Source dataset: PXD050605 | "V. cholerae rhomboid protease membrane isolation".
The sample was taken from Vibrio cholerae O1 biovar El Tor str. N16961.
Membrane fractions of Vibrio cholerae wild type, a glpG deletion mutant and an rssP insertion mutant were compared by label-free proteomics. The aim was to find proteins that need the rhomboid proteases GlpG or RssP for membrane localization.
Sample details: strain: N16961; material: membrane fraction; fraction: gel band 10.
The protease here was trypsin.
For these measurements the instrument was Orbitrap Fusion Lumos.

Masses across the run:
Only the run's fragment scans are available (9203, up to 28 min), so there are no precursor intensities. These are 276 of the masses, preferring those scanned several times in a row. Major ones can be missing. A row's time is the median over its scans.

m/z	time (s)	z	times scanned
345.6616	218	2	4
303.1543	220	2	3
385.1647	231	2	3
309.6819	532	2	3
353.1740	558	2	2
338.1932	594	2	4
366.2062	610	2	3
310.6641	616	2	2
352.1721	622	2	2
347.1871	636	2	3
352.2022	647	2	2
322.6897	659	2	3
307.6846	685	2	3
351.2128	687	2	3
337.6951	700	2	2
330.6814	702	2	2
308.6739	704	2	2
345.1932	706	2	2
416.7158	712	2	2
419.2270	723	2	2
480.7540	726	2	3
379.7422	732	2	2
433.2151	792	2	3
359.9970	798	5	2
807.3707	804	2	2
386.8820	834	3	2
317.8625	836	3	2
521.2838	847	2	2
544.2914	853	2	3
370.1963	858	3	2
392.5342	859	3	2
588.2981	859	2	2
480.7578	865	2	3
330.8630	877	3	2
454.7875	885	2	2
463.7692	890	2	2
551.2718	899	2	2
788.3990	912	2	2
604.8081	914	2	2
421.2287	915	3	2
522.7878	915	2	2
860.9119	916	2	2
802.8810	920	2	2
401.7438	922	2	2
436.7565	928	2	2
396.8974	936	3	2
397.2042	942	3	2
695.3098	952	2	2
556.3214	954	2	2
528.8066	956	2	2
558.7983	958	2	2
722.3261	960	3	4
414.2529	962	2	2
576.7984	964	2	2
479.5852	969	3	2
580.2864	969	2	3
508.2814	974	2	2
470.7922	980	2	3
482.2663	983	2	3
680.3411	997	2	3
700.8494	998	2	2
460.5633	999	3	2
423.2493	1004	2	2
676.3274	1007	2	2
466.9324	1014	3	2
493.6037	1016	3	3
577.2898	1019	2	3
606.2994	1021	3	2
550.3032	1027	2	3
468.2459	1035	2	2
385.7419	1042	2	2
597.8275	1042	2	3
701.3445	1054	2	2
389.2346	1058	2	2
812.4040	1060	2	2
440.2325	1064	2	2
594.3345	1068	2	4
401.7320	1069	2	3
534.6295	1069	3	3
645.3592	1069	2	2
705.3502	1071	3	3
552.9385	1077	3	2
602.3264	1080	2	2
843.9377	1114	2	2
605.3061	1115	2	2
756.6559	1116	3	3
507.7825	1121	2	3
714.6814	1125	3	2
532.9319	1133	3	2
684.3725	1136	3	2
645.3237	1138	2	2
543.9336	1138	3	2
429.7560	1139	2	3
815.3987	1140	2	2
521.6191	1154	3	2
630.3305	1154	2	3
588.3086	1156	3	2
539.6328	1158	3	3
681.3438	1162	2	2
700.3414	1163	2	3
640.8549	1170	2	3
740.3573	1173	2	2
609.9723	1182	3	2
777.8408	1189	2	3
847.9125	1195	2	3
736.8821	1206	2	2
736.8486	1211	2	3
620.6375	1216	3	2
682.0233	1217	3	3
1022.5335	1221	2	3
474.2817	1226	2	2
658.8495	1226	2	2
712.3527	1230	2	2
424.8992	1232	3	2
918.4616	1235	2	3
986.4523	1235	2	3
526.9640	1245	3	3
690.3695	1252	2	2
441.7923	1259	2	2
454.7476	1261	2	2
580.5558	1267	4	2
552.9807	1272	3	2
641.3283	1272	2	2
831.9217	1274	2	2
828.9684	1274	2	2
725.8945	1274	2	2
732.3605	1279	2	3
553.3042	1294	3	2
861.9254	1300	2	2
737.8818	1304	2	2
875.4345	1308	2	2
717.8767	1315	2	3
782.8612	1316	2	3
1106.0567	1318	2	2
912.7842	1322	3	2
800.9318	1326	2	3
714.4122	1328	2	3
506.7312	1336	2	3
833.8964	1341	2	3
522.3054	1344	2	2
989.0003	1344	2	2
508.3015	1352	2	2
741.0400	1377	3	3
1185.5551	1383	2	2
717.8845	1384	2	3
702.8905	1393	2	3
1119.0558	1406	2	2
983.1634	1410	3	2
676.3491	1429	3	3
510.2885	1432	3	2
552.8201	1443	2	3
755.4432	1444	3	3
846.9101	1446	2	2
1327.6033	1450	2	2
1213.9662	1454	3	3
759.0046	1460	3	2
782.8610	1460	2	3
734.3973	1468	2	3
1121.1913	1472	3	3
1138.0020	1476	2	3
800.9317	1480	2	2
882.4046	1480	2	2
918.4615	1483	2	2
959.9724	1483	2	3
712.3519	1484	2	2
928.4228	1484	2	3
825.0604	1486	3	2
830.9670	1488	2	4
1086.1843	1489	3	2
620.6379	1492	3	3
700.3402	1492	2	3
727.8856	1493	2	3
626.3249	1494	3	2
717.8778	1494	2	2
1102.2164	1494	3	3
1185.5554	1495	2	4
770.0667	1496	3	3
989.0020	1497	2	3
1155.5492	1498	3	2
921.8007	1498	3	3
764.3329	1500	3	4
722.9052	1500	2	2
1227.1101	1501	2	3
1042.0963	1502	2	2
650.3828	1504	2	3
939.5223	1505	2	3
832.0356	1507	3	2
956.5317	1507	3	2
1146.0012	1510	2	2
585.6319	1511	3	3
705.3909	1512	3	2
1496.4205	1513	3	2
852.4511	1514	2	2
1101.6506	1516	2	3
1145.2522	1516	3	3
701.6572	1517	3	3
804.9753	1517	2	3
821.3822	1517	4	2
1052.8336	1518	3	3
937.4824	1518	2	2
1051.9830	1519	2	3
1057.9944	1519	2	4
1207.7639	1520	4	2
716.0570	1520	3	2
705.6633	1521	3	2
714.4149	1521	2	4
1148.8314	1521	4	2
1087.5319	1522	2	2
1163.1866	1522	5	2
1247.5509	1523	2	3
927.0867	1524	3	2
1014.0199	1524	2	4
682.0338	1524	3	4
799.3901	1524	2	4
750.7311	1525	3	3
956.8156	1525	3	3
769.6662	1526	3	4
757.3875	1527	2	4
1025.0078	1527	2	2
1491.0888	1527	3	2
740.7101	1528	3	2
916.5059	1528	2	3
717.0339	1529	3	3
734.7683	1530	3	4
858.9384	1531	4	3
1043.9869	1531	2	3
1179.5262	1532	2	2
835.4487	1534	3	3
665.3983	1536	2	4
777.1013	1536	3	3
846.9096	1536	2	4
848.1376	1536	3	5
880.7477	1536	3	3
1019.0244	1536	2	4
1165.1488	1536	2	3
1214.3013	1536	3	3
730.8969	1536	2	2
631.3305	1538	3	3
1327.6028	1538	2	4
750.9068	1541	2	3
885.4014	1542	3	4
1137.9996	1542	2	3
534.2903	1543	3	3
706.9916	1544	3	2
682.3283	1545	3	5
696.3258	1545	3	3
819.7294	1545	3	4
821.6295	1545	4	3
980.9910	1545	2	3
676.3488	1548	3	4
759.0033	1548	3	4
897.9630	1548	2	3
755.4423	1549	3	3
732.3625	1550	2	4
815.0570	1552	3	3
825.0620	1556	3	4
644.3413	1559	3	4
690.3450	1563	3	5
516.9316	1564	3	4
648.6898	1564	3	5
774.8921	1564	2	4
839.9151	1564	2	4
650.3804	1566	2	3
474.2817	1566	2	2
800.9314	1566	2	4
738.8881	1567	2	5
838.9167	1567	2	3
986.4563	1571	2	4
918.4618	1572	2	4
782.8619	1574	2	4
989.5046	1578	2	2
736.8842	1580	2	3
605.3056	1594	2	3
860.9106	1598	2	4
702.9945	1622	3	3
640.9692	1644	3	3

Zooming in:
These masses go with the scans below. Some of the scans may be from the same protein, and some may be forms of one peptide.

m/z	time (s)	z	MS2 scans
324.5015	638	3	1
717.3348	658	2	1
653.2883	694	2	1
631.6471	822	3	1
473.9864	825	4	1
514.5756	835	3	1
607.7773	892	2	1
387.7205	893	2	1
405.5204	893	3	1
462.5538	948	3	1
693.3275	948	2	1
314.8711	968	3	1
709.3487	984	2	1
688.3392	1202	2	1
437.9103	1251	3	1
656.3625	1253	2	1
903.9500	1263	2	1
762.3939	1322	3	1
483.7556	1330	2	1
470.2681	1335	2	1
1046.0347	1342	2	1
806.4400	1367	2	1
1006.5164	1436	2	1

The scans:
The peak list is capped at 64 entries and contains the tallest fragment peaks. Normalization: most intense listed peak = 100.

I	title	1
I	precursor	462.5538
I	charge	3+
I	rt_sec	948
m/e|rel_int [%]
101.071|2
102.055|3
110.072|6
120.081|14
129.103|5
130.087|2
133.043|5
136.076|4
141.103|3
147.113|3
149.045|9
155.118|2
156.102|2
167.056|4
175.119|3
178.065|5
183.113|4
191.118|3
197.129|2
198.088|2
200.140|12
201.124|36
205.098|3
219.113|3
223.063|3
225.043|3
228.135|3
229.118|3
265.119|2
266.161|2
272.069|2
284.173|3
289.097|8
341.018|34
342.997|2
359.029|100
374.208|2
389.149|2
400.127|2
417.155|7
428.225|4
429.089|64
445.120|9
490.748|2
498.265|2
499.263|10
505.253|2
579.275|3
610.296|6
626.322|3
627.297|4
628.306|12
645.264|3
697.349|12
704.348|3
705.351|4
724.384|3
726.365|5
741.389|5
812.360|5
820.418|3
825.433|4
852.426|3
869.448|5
Peptide call: DIC[Carbamidomethyl]QQIEAGSHK
Probability: 99%
Protein: Phospho-2-dehydro-3-deoxyheptonate aldolase (VC_1507, Q9KRX6)
Assigned peaks:
- 201.124: a2
- 628.306: y6
- 499.263: y5
- 417.155: C[Carbamidomethyl]QQ internal
- 610.296: y6-H2O
- 110.072: imm. H
- 741.389: y7
- 133.043: imm. C(cam)
- 129.103: y1-H2O
- 869.448: y8
- 428.225: y4
- 627.297: y11-NH3++
- 579.275: y10++
- 147.113: y1
- 284.173: y2
- 229.118: b2
- 852.426: y8-NH3
- 645.264: b5
- 102.055: imm. E
- 389.149: b3
- 490.748: y9-NH3++
- 266.161: y2-H2O
- 130.087: y1-NH3
- 101.071: imm. Q

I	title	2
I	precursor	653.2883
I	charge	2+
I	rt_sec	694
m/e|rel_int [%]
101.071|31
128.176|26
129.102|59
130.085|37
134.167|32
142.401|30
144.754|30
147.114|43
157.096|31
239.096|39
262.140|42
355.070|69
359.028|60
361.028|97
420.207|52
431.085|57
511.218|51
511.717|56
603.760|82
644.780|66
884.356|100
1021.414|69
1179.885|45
Peptide call: VGQHDAYDSADK
Probability: 99%
Protein: Porin, putative (VC_0972, Q9KTD0)
Assigned peaks:
- 884.356: y8
- 603.760: y11++
- 1021.414: y9
- 644.780: precursor-NH3++
- 129.102: a2
- 511.717: y9++ iso1
- 420.207: y4
- 511.218: y9++
- 147.114: y1
- 262.140: y2
- 130.085: y1-NH3
- 157.096: b2
- 101.071: imm. Q

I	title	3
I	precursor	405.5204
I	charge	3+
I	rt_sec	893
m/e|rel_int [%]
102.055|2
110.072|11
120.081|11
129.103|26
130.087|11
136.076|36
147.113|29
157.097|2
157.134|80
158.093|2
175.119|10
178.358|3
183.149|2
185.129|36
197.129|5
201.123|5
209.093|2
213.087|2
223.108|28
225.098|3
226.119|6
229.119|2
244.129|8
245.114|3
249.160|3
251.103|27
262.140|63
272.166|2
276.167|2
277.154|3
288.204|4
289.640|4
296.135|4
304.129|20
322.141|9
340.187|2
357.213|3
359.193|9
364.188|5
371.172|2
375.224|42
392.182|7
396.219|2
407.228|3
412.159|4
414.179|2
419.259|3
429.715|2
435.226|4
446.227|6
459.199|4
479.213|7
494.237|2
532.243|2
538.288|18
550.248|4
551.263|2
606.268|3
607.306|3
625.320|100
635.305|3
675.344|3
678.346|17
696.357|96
Peptide call: ASHYFYSPDK
Probability: 99%
Protein: Phospho-2-dehydro-3-deoxyheptonate aldolase (VC_1507, Q9KRX6)
Assigned peaks:
- 262.140: y2
- 136.076: imm. Y
- 147.113: y1
- 129.103: y1-H2O
- 130.087: y1-NH3
- 110.072: imm. H
- 120.081: imm. F
- 359.193: y3
- 244.129: y2-H2O
- 446.227: y4
- 296.135: b3
- 459.199: b4
- 245.114: y2-NH3
- 606.268: b5

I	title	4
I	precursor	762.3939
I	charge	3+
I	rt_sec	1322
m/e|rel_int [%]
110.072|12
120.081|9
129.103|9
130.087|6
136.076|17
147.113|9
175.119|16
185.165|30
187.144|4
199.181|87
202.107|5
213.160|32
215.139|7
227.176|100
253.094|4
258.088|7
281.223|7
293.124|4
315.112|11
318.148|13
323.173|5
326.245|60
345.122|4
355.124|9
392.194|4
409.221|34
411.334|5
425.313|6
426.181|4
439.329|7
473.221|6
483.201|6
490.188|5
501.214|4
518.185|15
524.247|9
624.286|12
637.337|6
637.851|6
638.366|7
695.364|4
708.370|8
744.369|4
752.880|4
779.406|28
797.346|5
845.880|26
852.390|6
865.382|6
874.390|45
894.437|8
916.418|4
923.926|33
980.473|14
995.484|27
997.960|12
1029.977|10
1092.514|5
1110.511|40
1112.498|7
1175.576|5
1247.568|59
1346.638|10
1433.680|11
Peptide call: LLVIVGPC[Carbamidomethyl]SVHDTDAALDYAR
Probability: 50%
Could also be: LLVIVGPC[Carbamidomethyl]SVHDTDAAIDYAR (prob. 50%)
Protein: Phospho-2-dehydro-3-deoxyheptonate aldolase (VC_1507, Q9KRX6)
Assigned peaks (first sequence):
- 227.176: b2
- 199.181: a2
- 326.245: b3
- 1247.568: y11
- 874.390: y16++
- 1110.511: y10
- 409.221: y3
- 923.926: y17++
- 213.160: LV internal
- 185.165: LV-CO internal
- 779.406: y7
- 995.484: y9
- 845.880: y15++
- 136.076: imm. Y
- 175.119: y1
- 980.473: y18++
- 110.072: imm. H
- 624.286: y11++
- 1433.680: y13
- 315.112: GPC[Carbamidomethyl] internal
- 1346.638: y12
- 524.247: y4
- 708.370: y6
- 894.437: y8
- 439.329: b4
- 425.313: LVIV internal
- 637.337: y5
- 865.382: y16-H2O++
- 411.334: a4
- 797.346: y14++
- 345.122: PC[Carbamidomethyl]S internal
- 392.194: y3-NH3
- 253.094: HD internal

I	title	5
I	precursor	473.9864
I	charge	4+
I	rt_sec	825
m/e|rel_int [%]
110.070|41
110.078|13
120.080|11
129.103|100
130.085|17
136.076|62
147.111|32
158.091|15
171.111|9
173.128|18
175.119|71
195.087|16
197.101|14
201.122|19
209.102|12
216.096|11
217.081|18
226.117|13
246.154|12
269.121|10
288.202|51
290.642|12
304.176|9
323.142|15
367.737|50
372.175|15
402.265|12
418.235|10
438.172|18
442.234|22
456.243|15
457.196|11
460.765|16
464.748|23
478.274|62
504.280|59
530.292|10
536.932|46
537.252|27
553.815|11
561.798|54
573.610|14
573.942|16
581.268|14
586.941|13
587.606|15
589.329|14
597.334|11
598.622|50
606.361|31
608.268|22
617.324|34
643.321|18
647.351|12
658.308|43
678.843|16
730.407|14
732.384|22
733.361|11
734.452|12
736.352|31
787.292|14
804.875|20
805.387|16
Peptide call: VGQHDAYDSADKKGFVR
Probability: 99%
Protein: Porin, putative (VC_0972, Q9KTD0)
Assigned peaks:
- 129.103: a2
- 175.119: y1
- 478.274: y4
- 136.076: imm. Y
- 504.280: y9++
- 561.798: y10++
- 367.737: y6++
- 598.622: y16+++
- 536.932: y14+++
- 110.070: imm. H
- 606.361: y5
- 736.352: y13++
- 537.252: b5
- 608.268: b6
- 804.875: y14++
- 438.172: GQHD internal
- 643.321: y11++
- 573.942: b16+++ iso1
- 460.765: y8++
- 678.843: y12++
- 158.091: y1-NH3
- 323.142: GQH internal
- 573.610: b16+++
- 734.452: y6
- 120.080: imm. F
- 269.121: b5++

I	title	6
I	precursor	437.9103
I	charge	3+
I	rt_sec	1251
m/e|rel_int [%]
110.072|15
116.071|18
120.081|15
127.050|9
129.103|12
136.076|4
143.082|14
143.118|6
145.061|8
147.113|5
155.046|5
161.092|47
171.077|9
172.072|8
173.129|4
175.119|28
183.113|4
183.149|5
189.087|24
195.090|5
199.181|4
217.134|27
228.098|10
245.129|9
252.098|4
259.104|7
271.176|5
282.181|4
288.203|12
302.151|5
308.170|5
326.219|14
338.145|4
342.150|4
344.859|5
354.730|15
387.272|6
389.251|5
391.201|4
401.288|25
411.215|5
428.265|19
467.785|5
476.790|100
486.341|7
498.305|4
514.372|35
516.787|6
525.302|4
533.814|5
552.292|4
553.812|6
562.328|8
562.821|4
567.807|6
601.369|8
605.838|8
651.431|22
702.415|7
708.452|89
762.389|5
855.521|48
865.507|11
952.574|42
Peptide call: TSGNPFGHIILR
Probability: 99%
Protein: Phospho-2-dehydro-3-deoxyheptonate aldolase (VC_1507, Q9KRX6)
Assigned peaks:
- 476.790: y8++
- 708.452: y6
- 855.521: y7
- 161.092: a2
- 952.574: y8
- 514.372: y4
- 175.119: y1
- 217.134: PF-CO internal
- 401.288: y3
- 189.087: b2
- 651.431: y5
- 428.265: y7++
- 110.072: imm. H
- 354.730: y6++
- 120.081: imm. F
- 326.219: y5++
- 288.203: y2
- 228.098: b3-H2O
- 127.050: SG-H2O internal
- 245.129: PF internal
- 171.077: b2-H2O
- 172.072: GN internal
- 605.838: y11++
- 145.061: SG internal
- 562.328: y10++
- 259.104: SGN internal
- 553.812: y10-NH3++
- 533.814: y9++
- 302.151: PFG internal
- 271.176: y2-NH3
- 308.170: GHI internal
- 552.292: PFGHI internal
- 525.302: y9-NH3++

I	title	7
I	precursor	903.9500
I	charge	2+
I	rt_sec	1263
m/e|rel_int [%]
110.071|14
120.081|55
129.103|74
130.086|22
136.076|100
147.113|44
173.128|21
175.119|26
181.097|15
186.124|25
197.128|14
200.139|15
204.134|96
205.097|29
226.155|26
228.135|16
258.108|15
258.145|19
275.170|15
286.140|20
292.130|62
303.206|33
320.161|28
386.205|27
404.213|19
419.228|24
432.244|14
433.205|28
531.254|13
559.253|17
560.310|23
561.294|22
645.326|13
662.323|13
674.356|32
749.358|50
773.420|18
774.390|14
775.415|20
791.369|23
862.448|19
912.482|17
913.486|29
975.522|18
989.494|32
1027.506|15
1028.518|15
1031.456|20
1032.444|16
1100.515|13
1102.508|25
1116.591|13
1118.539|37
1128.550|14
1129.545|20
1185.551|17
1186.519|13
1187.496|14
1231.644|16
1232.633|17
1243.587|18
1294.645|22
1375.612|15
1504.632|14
Peptide call: VGYAANLESEVNGVEQK
Probability: 99%
Protein: Porin, putative (VC_0972, Q9KTD0)
Assigned peaks:
- 136.076: imm. Y
- 129.103: a2
- 292.130: GYA internal
- 147.113: y1
- 1118.539: y10
- 674.356: y6
- 989.494: y9
- 320.161: b3
- 386.205: y3-H2O
- 560.310: y5
- 130.086: y1-NH3
- 286.140: GVE internal
- 258.145: y2-NH3
- 404.213: y3
- 773.420: y7
- 559.253: b6-NH3
- 275.170: y2
- 1100.515: y10-H2O
Probable co-eluting peptide: FGIDMNTDHTLEEVGK, 2+, precursor 903.42. Ions: y2 204.134, b2 205.097, y3 303.206, y4 432.244, y5 561.294, y8 912.482, y9 1027.506

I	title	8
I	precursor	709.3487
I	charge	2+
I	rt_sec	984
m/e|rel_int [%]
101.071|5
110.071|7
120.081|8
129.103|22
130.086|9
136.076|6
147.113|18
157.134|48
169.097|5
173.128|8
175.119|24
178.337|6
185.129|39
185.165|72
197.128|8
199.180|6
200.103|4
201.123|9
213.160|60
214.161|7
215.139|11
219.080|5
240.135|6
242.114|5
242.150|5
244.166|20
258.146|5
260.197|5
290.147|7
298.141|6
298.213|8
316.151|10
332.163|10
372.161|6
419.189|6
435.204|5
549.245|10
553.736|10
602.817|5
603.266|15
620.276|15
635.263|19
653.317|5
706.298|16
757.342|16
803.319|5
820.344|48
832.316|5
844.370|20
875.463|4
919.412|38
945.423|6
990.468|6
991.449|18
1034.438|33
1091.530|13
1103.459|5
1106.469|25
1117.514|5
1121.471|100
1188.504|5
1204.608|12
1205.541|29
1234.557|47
Peptide call: LVVDFSHANC[Carbamidomethyl]QK
Probability: 99%
Protein: Phospho-2-dehydro-3-deoxyheptonate aldolase (VC_1507, Q9KRX6)
Assigned peaks:
- 185.165: a2
- 213.160: b2
- 1205.541: y10
- 1106.469: y9
- 129.103: y1-H2O
- 844.370: y7
- 147.113: y1
- 991.449: y8
- 757.342: y6
- 620.276: y5
- 603.266: y10++
- 553.736: y9++
- 549.245: y4
- 130.086: y1-NH3
- 120.081: imm. F
- 214.161: b2 iso1
- 110.071: imm. H
- 435.204: y3
- 258.146: y2-NH3
- 101.071: imm. Q
- 1188.504: y10-NH3

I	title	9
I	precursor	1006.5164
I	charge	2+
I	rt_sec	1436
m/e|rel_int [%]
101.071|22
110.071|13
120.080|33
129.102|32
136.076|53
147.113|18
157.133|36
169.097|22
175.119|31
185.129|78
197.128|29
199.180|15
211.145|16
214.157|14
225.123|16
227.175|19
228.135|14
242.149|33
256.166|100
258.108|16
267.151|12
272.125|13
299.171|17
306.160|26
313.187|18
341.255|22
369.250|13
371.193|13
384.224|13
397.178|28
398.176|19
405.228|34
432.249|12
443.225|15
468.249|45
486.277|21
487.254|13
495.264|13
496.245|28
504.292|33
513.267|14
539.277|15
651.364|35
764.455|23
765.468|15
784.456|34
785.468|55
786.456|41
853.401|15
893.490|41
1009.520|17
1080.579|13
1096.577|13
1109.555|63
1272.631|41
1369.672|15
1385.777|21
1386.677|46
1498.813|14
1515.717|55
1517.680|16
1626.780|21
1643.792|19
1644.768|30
Peptide call: LAALQENYTDELFVVMR
Probability: 99%
Protein: Phospho-2-dehydro-3-deoxyheptonate aldolase (VC_1507, Q9KRX6)
Assigned peaks:
- 256.166: b3
- 185.129: b2
- 1109.555: y9
- 1515.717: y12
- 136.076: imm. Y
- 1386.677: y11
- 1272.631: y10
- 893.490: y7
- 157.133: a2
- 651.364: y5
- 405.228: y3
- 504.292: y4
- 120.080: imm. F
- 242.149: LQ internal
- 175.119: y1
- 496.245: y8-NH3++
- 306.160: y2
- 764.455: y6
- 101.071: imm. Q
- 341.255: a4
- 1643.792: y13
- 313.187: ALQ internal
- 258.108: QE internal
- 214.157: LQ-CO internal
- 369.250: b4
- 384.224: AALQ internal
- 371.193: LQE internal

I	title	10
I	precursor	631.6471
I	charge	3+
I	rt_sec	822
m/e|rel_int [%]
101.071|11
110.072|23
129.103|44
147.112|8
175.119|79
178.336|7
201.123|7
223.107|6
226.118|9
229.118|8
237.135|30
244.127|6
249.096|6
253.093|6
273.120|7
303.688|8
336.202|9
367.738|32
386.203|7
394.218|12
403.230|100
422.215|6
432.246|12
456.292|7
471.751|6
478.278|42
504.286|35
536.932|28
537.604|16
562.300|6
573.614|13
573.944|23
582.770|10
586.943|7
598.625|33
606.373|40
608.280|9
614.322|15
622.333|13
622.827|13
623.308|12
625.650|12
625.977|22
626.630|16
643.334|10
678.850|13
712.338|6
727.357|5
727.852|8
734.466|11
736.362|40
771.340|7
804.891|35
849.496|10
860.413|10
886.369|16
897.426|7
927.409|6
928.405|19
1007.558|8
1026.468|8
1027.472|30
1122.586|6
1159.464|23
The same neutral mass as scan 5, in a different charge state and at about the same time. Recurring here: scan 5's y6++, y9++, y11++, y12++, y13++, y14++, y14+++ and y16+++.
Peptide call: VGQHDAYDSADKKGFVR
Probability: 99%
Protein: Porin, putative (VC_0972, Q9KTD0)
Assigned peaks:
- 175.119: y1
- 129.103: a2
- 478.278: y4
- 736.362: y13++
- 606.373: y5
- 804.891: y14++
- 504.286: y9++
- 598.625: y16+++
- 367.738: y6++
- 536.932: y14+++
- 110.072: imm. H
- 1159.464: b11
- 625.977: precursor-NH3+++
- 886.369: b8
- 678.850: y12++
- 625.650: precursor-H2O+++
- 394.218: a4
- 734.466: y6
- 101.071: imm. Q
- 849.496: y7
- 643.334: y11++
- 860.413: y15-NH3++
- 608.280: b6
- 1007.558: y9
- 303.688: y5++
- 727.852: y13-NH3++
- 897.426: y16++
- 771.340: b7
- 422.215: b4
- 253.093: HD internal
- 1122.586: y10
- 244.127: DK internal
- 727.357: y13-H2O++

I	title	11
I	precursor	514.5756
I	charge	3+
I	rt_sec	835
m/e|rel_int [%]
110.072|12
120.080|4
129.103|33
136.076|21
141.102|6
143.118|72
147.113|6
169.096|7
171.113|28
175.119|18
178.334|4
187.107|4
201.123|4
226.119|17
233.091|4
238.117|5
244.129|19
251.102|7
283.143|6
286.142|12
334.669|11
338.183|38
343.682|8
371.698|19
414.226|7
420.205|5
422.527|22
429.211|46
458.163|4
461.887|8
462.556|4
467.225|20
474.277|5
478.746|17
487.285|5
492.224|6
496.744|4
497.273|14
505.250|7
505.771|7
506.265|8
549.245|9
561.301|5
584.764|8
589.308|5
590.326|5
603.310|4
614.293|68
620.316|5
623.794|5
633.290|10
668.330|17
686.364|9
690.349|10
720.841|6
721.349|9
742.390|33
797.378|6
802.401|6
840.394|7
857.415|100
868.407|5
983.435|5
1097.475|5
Against scan 3, the neutral mass is about 327.17 Da heavier. Moved by the same mass: scan 3's y1 to 474.277 (y4 here), y2 to 589.308 (y5 here), y3 to 686.364 (y6 here).
Peptide call: ASHYFYSPDKNGR
Probability: 90%
Protein: Phospho-2-dehydro-3-deoxyheptonate aldolase (VC_1507, Q9KRX6)
Assigned peaks:
- 136.076: imm. Y
- 175.119: y1
- 110.072: imm. H
- 686.364: y6
- 343.682: y6++
- 461.887: y11+++
- 623.794: y10++
- 474.277: y4
- 589.308: y5
- 120.080: imm. F
Probable co-eluting peptide: AVDKFEYR, 2+, precursor 514.27. Ions: b2 171.113, b3 286.142, y2 338.183, y3 467.225, b5 561.301, y4 614.293, b6 690.349, y5 742.390, y6 857.415

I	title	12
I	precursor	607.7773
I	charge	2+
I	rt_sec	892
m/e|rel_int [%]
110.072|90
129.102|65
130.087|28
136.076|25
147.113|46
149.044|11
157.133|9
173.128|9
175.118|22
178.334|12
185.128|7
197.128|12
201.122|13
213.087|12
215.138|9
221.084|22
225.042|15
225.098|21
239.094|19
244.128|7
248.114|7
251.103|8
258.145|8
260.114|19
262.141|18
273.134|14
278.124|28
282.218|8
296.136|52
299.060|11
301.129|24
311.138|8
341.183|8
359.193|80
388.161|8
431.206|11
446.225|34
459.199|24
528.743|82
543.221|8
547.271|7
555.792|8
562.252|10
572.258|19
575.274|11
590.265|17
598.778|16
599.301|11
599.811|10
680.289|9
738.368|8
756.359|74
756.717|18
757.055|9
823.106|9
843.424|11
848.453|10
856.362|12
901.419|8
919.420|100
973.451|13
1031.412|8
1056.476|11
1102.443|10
The same neutral mass as scan 3, in a different charge state and at about the same time. Recurring here: scan 3's b3, b4, y1, y2, y3 and y4.
Peptide call: ASHYFYSPDK
Probability: 99%
Protein: Phospho-2-dehydro-3-deoxyheptonate aldolase (VC_1507, Q9KRX6)
Assigned peaks:
- 919.420: y7
- 110.072: imm. H
- 528.743: y8++
- 359.193: y3
- 756.359: y6
- 129.102: y1-H2O
- 296.136: b3
- 147.113: y1
- 446.225: y4
- 278.124: b3-H2O
- 130.087: y1-NH3
- 136.076: imm. Y
- 301.129: HY internal
- 459.199: b4
- 225.098: SH internal
- 572.258: y9++
- 262.141: y2
- 598.778: precursor-H2O++
- 273.134: HY-CO internal
- 213.087: PD internal
- 856.362: b7
- 1056.476: y8
- 431.206: a4
- 901.419: y7-H2O
- 388.161: SHY internal
- 341.183: y3-H2O
- 311.138: YF internal
- 251.103: YS internal
- 244.128: y2-H2O

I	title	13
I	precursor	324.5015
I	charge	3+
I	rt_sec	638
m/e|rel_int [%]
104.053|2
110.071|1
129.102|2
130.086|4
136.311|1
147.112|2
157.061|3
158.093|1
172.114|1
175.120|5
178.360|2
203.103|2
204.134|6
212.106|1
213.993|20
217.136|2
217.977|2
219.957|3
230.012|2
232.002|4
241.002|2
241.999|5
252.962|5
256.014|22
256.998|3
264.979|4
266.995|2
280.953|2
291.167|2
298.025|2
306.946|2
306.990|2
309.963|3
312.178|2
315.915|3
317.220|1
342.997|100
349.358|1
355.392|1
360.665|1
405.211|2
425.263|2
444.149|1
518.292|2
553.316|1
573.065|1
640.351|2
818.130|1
Peptide call: TTESQIHR
Probability: 90%
Protein: Phospho-2-dehydro-3-deoxyheptonate aldolase (VC_1507, Q9KRX6)
Assigned peaks:
- 175.120: y1
- 203.103: b2
- 640.351: y5
- 425.263: y3
- 312.178: y2
- 553.316: y4
- 158.093: y1-NH3
- 110.071: imm. H

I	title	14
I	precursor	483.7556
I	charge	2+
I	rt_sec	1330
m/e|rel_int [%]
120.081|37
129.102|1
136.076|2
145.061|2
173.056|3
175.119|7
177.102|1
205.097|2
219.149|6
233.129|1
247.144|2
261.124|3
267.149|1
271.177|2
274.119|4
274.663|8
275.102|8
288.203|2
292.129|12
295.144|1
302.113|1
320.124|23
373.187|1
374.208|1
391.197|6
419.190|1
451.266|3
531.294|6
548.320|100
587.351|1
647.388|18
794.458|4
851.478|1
Peptide call: N[Deamidated]GFVPYIR
Probability: 99%
Protein: Porin, putative (VC_0972, Q9KTD0)
Assigned peaks:
- 548.320: y4
- 120.081: imm. F
- 320.124: b3
- 647.388: y5
- 292.129: a3
- 274.663: y4++
- 175.119: y1
- 219.149: FV-CO internal
- 531.294: y4-NH3
- 391.197: a4
- 794.458: y6
- 261.124: PY internal
- 173.056: b2
- 451.266: y3
- 271.177: y2-NH3
- 136.076: imm. Y
- 145.061: a2
- 247.144: FV internal
- 288.203: y2
- 205.097: GF internal
- 302.113: b3-H2O
- 851.478: y7
- 233.129: PY-CO internal
- 419.190: b4
- 374.208: PYI internal
- 177.102: GF-CO internal

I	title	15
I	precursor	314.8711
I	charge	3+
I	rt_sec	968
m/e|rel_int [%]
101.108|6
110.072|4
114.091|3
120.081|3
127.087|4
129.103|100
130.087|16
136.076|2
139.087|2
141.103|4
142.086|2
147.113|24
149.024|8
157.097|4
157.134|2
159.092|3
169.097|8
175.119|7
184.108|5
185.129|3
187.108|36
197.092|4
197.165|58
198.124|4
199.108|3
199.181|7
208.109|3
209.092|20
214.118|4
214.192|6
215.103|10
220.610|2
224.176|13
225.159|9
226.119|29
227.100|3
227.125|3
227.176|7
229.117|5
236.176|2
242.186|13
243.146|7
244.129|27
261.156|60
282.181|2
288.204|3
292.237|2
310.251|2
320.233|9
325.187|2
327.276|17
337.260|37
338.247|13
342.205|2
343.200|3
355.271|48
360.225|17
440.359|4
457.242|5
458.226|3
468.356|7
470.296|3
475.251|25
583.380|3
Peptide call: KLLLDVNK
Probability: 99%
Protein: Phospho-2-dehydro-3-deoxyheptonate aldolase (VC_1507, Q9KRX6)
Assigned peaks:
- 129.103: y1-H2O
- 261.156: y2
- 355.271: b3
- 337.260: b3-H2O
- 187.108: DV-CO internal
- 244.129: y2-NH3
- 475.251: y4
- 147.113: y1
- 327.276: a3
- 360.225: y3
- 130.087: y1-NH3
- 224.176: b2-H2O
- 242.186: b2
- 338.247: b3-NH3
- 215.103: DV internal
- 225.159: b2-NH3
- 468.356: b4
- 199.181: LL-CO internal
- 243.146: y2-H2O
- 227.176: LL internal
- 214.192: a2
- 101.108: a1
- 457.242: y4-H2O
- 229.117: LD internal
- 214.118: VN internal
- 440.359: a4
- 458.226: y4-NH3
- 583.380: b5
- 343.200: y3-NH3
- 342.205: y6-H2O++

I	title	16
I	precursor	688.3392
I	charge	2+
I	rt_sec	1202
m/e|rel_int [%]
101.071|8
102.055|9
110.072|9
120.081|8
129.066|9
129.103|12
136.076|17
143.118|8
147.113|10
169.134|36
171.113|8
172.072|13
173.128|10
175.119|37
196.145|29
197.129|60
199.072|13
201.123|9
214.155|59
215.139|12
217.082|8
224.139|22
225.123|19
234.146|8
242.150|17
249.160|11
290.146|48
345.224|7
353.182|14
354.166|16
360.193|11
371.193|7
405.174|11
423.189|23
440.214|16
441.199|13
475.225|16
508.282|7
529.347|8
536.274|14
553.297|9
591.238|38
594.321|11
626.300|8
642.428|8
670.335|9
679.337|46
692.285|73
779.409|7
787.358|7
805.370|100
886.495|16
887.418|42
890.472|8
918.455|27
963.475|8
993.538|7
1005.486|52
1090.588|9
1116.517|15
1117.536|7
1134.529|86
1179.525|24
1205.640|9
Peptide call: QIESILTGEDDR
Probability: 99%
Protein: Phospho-2-dehydro-3-deoxyheptonate aldolase (VC_1507, Q9KRX6)
Assigned peaks:
- 805.370: y7
- 1134.529: y10
- 692.285: y6
- 197.129: LT-H2O internal
- 214.155: a2
- 1005.486: y9
- 290.146: y2
- 679.337: precursor-H2O++
- 591.238: y5
- 175.119: y1
- 918.455: y8
- 224.139: b2-H2O
- 225.123: b2-NH3
- 242.150: b2
- 354.166: b3-NH3
- 440.214: b4-H2O
- 1116.517: y10-H2O
- 353.182: b3-H2O
- 441.199: b4-NH3
- 199.072: ES-H2O internal
- 215.139: LT internal
- 405.174: y3
- 173.128: SI-CO internal
- 102.055: imm. E
- 553.297: b5-H2O
- 201.123: SI internal
- 217.082: ES internal
- 101.071: a1
- 371.193: b3
- 787.358: y7-H2O

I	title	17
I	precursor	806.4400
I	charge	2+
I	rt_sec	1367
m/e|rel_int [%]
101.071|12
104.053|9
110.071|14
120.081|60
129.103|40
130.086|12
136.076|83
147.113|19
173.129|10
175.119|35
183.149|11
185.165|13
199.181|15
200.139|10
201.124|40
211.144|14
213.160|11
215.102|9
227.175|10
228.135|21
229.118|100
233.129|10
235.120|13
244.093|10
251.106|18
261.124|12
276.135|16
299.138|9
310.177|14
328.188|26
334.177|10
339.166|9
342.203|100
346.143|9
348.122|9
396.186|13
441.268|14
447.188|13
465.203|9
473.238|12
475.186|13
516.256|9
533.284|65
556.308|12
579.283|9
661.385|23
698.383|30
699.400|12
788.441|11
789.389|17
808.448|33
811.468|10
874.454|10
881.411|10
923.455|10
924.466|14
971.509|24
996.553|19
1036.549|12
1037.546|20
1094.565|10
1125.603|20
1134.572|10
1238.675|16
Peptide call: YPLLENALPLSPER
Probability: 99%
Protein: AB hydrolase-1 domain-containing protein (VC_2610, Q9KNX0)
Assigned peaks:
- 136.076: imm. Y
- 175.119: y1
- 698.383: y6
- 1125.603: y10
- 996.553: y9
- 1238.675: y11
- 261.124: b2
- 233.129: a2
- 811.468: y7

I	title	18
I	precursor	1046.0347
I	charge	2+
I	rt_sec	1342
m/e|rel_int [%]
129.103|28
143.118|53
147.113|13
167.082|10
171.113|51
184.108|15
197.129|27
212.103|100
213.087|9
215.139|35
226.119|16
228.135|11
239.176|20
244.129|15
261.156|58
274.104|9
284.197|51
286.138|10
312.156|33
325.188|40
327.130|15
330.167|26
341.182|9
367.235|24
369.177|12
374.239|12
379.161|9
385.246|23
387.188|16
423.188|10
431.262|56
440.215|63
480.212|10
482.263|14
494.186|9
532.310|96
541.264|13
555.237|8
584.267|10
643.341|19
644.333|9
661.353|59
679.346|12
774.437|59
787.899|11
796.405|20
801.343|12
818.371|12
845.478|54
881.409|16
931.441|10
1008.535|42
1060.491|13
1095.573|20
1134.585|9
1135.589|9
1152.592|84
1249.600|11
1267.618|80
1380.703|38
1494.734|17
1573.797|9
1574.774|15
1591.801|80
Peptide call: GLITDPNLDGSYALETGLNK
Probability: 99%
Protein: Phospho-2-dehydro-3-deoxyheptonate aldolase (VC_1507, Q9KRX6)
Assigned peaks:
- 212.103: PN internal
- 532.310: y5
- 1152.592: y11
- 1591.801: y15
- 1267.618: y12
- 440.215: DPNL internal
- 774.437: y7
- 661.353: y6
- 261.156: y2
- 431.262: y4
- 845.478: y8
- 143.118: a2
- 284.197: b3
- 171.113: b2
- 1008.535: y9
- 325.188: PNL internal
- 1380.703: y13
- 215.139: IT internal
- 312.156: ITD-H2O internal
- 129.103: y1-H2O
- 197.129: IT-H2O internal
- 330.167: ITD internal
- 367.235: b4-H2O
- 385.246: b4
- 796.405: y15++
- 1095.573: y10
- 643.341: y6-H2O
- 1494.734: y14
- 244.129: y2-NH3
- 1574.774: y15-NH3
- 184.108: PN-CO internal
- 327.130: DPN internal
- 482.263: b5-H2O
- 147.113: y1
- 374.239: y3
- 1249.600: y12-H2O
- 228.135: NL internal
- 584.267: PNLDGS internal
- 286.138: LDG internal
- 213.087: DP internal
- 1135.589: y11-H2O iso1
- 379.161: GSYA internal
- 1573.797: y15-H2O
- 1134.585: y11-H2O

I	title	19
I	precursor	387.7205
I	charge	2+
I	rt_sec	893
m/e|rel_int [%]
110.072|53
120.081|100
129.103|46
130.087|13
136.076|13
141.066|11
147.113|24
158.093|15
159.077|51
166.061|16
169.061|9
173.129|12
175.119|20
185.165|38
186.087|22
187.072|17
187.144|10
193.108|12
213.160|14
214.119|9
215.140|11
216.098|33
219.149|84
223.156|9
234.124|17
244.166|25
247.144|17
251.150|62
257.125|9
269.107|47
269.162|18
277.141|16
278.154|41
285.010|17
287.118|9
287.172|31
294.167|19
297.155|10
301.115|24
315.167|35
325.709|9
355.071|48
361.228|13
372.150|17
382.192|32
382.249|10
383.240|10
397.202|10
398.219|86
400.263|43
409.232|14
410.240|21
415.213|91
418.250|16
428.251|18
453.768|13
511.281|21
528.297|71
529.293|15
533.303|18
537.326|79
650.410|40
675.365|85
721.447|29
Peptide call: unidentified

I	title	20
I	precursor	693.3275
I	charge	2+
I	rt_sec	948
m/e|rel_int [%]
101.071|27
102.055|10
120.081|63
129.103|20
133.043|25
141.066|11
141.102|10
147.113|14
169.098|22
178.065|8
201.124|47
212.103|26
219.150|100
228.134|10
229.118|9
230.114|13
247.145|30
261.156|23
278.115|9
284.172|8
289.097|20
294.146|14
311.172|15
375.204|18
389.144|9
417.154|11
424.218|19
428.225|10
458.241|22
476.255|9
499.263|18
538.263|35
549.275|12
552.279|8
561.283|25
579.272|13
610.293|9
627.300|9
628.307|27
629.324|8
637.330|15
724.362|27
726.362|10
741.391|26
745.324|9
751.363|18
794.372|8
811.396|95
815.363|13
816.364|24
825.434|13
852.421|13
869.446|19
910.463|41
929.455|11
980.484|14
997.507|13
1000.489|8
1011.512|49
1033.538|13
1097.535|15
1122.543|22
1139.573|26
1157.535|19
Same neutral mass as scan 1, in a different charge state and at about the same time. Recurring here: that scan's y1, y2, y4, y5, y6, y7, y8 and y10++.
Peptide call: DIC[Carbamidomethyl]QQIEAGSHK
Probability: 99%
Protein: Phospho-2-dehydro-3-deoxyheptonate aldolase (VC_1507, Q9KRX6)
Assigned peaks:
- 201.124: a2
- 628.307: y6
- 724.362: y7-NH3
- 101.071: imm. Q
- 741.391: y7
- 133.043: imm. C(cam)
- 129.103: y1-H2O
- 1157.535: y10
- 869.446: y8
- 499.263: y5
- 147.113: y1
- 980.484: y9-NH3
- 852.421: y8-NH3
- 997.507: y9
- 579.272: y10++
- 417.154: C[Carbamidomethyl]QQ internal
- 428.225: y4
- 102.055: imm. E
- 627.300: y11-NH3++
- 229.118: b2
- 389.144: b3
- 610.293: y6-H2O
- 284.172: y2
Probable co-eluting peptide: FVQTVSSVNYNK, 2+, precursor 693.36. Ions: b2 247.145, y2 261.156, b3 375.204, y3 424.218, y4 538.263, y5 637.330, y7 811.396, y8 910.463, y9 1011.512, y10 1139.573

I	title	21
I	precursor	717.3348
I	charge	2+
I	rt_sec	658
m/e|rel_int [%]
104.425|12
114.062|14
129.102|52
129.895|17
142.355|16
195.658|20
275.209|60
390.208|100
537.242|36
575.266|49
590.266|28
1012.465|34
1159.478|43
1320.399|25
Relative to scan 2, this peptide measures about 128.09 Da heavier. Shifted by that mass, divided by the ion's charge: scan 2's y1 to 275.209 (y2 here), y8 to 1012.465 (y9 here), y9++ to 575.266 (y10++ here).
Peptide call: VGQHDAYDSADKK
Probability: 90%
Protein: Porin, putative (VC_0972, Q9KTD0)
Assigned peaks:
- 275.209: y2
- 129.102: a2
- 575.266: y10++
- 1159.478: b11
- 537.242: b5
- 1012.465: y9
- 590.266: b6-H2O

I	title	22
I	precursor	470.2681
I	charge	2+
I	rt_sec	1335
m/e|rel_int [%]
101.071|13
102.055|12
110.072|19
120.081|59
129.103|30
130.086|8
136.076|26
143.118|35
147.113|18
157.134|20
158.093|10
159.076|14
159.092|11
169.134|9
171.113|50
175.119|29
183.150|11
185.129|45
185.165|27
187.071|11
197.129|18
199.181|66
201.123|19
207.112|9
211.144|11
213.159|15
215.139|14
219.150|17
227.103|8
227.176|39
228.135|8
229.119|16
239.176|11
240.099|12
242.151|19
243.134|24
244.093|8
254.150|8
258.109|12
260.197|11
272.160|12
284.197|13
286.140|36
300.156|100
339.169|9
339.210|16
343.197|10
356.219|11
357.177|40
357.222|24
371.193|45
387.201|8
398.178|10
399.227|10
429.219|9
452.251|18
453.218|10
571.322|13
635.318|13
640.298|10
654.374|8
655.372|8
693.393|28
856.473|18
Peptide call: FVLEYLR
Probability: 90%
Protein: AB hydrolase-1 domain-containing protein (VC_2610, Q9KNX0)
Assigned peaks:
- 120.081: imm. F
- 175.119: y1
- 693.393: y5
- 136.076: imm. Y
- 219.150: a2
- 102.055: imm. E
- 158.093: y1-NH3

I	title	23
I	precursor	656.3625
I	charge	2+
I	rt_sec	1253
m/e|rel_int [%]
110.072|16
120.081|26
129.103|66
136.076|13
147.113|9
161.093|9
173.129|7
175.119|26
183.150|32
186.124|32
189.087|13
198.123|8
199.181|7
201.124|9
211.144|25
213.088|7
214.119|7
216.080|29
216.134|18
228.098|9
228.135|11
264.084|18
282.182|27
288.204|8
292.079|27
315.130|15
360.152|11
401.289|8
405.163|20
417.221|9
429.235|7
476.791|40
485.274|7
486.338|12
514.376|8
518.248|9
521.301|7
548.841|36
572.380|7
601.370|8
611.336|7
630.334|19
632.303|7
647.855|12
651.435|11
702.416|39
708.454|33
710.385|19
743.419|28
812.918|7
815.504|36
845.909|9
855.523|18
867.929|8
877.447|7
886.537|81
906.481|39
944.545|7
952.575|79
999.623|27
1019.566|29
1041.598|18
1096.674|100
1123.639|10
Same neutral mass as scan 6, at another charge and at about the same time. Recurring here: that scan's y2, y3, y4, y5, y6, y7, y8 and y8++.
Peptide call: TSGNPFGHIILR
Probability: 99%
Protein: Phospho-2-dehydro-3-deoxyheptonate aldolase (VC_1507, Q9KRX6)
Assigned peaks:
- 952.575: y8
- 476.791: y8++
- 708.454: y6
- 120.081: imm. F
- 175.119: y1
- 855.523: y7
- 110.072: imm. H
- 189.087: b2
- 647.855: precursor-NH3++
- 360.152: b4
- 651.435: y5
- 1123.639: y10
- 161.093: a2
- 228.098: b3-H2O
- 288.204: y2
- 514.376: y4
- 401.289: y3

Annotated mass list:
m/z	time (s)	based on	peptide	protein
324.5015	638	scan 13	TTESQIHR	Phospho-2-dehydro-3-deoxyheptonate aldolase (Q9KRX6)
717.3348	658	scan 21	VGQHDAYDSADKK	Porin, putative (Q9KTD0)
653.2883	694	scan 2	VGQHDAYDSADK	Porin, putative (Q9KTD0)
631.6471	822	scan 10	VGQHDAYDSADKKGFVR	Porin, putative (Q9KTD0)
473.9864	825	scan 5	VGQHDAYDSADKKGFVR	Porin, putative (Q9KTD0)
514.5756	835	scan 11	ASHYFYSPDKNGR	Phospho-2-dehydro-3-deoxyheptonate aldolase (Q9KRX6)
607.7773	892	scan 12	ASHYFYSPDK	Phospho-2-dehydro-3-deoxyheptonate aldolase (Q9KRX6)
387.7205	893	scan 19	unknown	-
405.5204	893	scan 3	ASHYFYSPDK	Phospho-2-dehydro-3-deoxyheptonate aldolase (Q9KRX6)
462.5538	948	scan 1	DIC[Carbamidomethyl]QQIEAGSHK	Phospho-2-dehydro-3-deoxyheptonate aldolase (Q9KRX6)
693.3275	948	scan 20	DIC[Carbamidomethyl]QQIEAGSHK	Phospho-2-dehydro-3-deoxyheptonate aldolase (Q9KRX6)
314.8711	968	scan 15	KLLLDVNK	Phospho-2-dehydro-3-deoxyheptonate aldolase (Q9KRX6)
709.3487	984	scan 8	LVVDFSHANC[Carbamidomethyl]QK	Phospho-2-dehydro-3-deoxyheptonate aldolase (Q9KRX6)
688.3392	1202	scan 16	QIESILTGEDDR	Phospho-2-dehydro-3-deoxyheptonate aldolase (Q9KRX6)
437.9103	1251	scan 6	TSGNPFGHIILR	Phospho-2-dehydro-3-deoxyheptonate aldolase (Q9KRX6)
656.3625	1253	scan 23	TSGNPFGHIILR	Phospho-2-dehydro-3-deoxyheptonate aldolase (Q9KRX6)
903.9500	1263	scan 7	VGYAANLESEVNGVEQK	Porin, putative (Q9KTD0)
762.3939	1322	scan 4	LLVIVGPC[Carbamidomethyl]SVHDTDAALDYAR (I or L uncertain)	Phospho-2-dehydro-3-deoxyheptonate aldolase (Q9KRX6)
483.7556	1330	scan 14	N[Deamidated]GFVPYIR	Porin, putative (Q9KTD0)
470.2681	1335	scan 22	FVLEYLR	AB hydrolase-1 domain-containing protein (Q9KNX0)
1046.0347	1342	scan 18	GLITDPNLDGSYALETGLNK	Phospho-2-dehydro-3-deoxyheptonate aldolase (Q9KRX6)
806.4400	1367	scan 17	YPLLENALPLSPER	AB hydrolase-1 domain-containing protein (Q9KNX0)
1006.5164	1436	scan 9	LAALQENYTDELFVVMR	Phospho-2-dehydro-3-deoxyheptonate aldolase (Q9KRX6)

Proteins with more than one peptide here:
- Scans 1, 3, 4, 6, 8, 9, 11, 12, 13, 15, 16, 18, 20 and 23: 11 peptides of Phospho-2-dehydro-3-deoxyheptonate aldolase (VC_1507, Q9KRX6). These scans cover residues 84-116, 118-134, 148-167, 170-177, 208-215, 247-259, 265-276, 305-316 and 327-338 of its 395 residues.
- Scans 2, 5, 7, 10, 14 and 21: 5 peptides of Porin, putative (VC_0972, Q9KTD0). These scans cover residues 287-303 and 318-342 of its 349 residues.
- Scans 17 and 22: 2 peptides of AB hydrolase-1 domain-containing protein (VC_2610, Q9KNX0). These scans cover residues 121-127 and 203-216 of its 329 residues.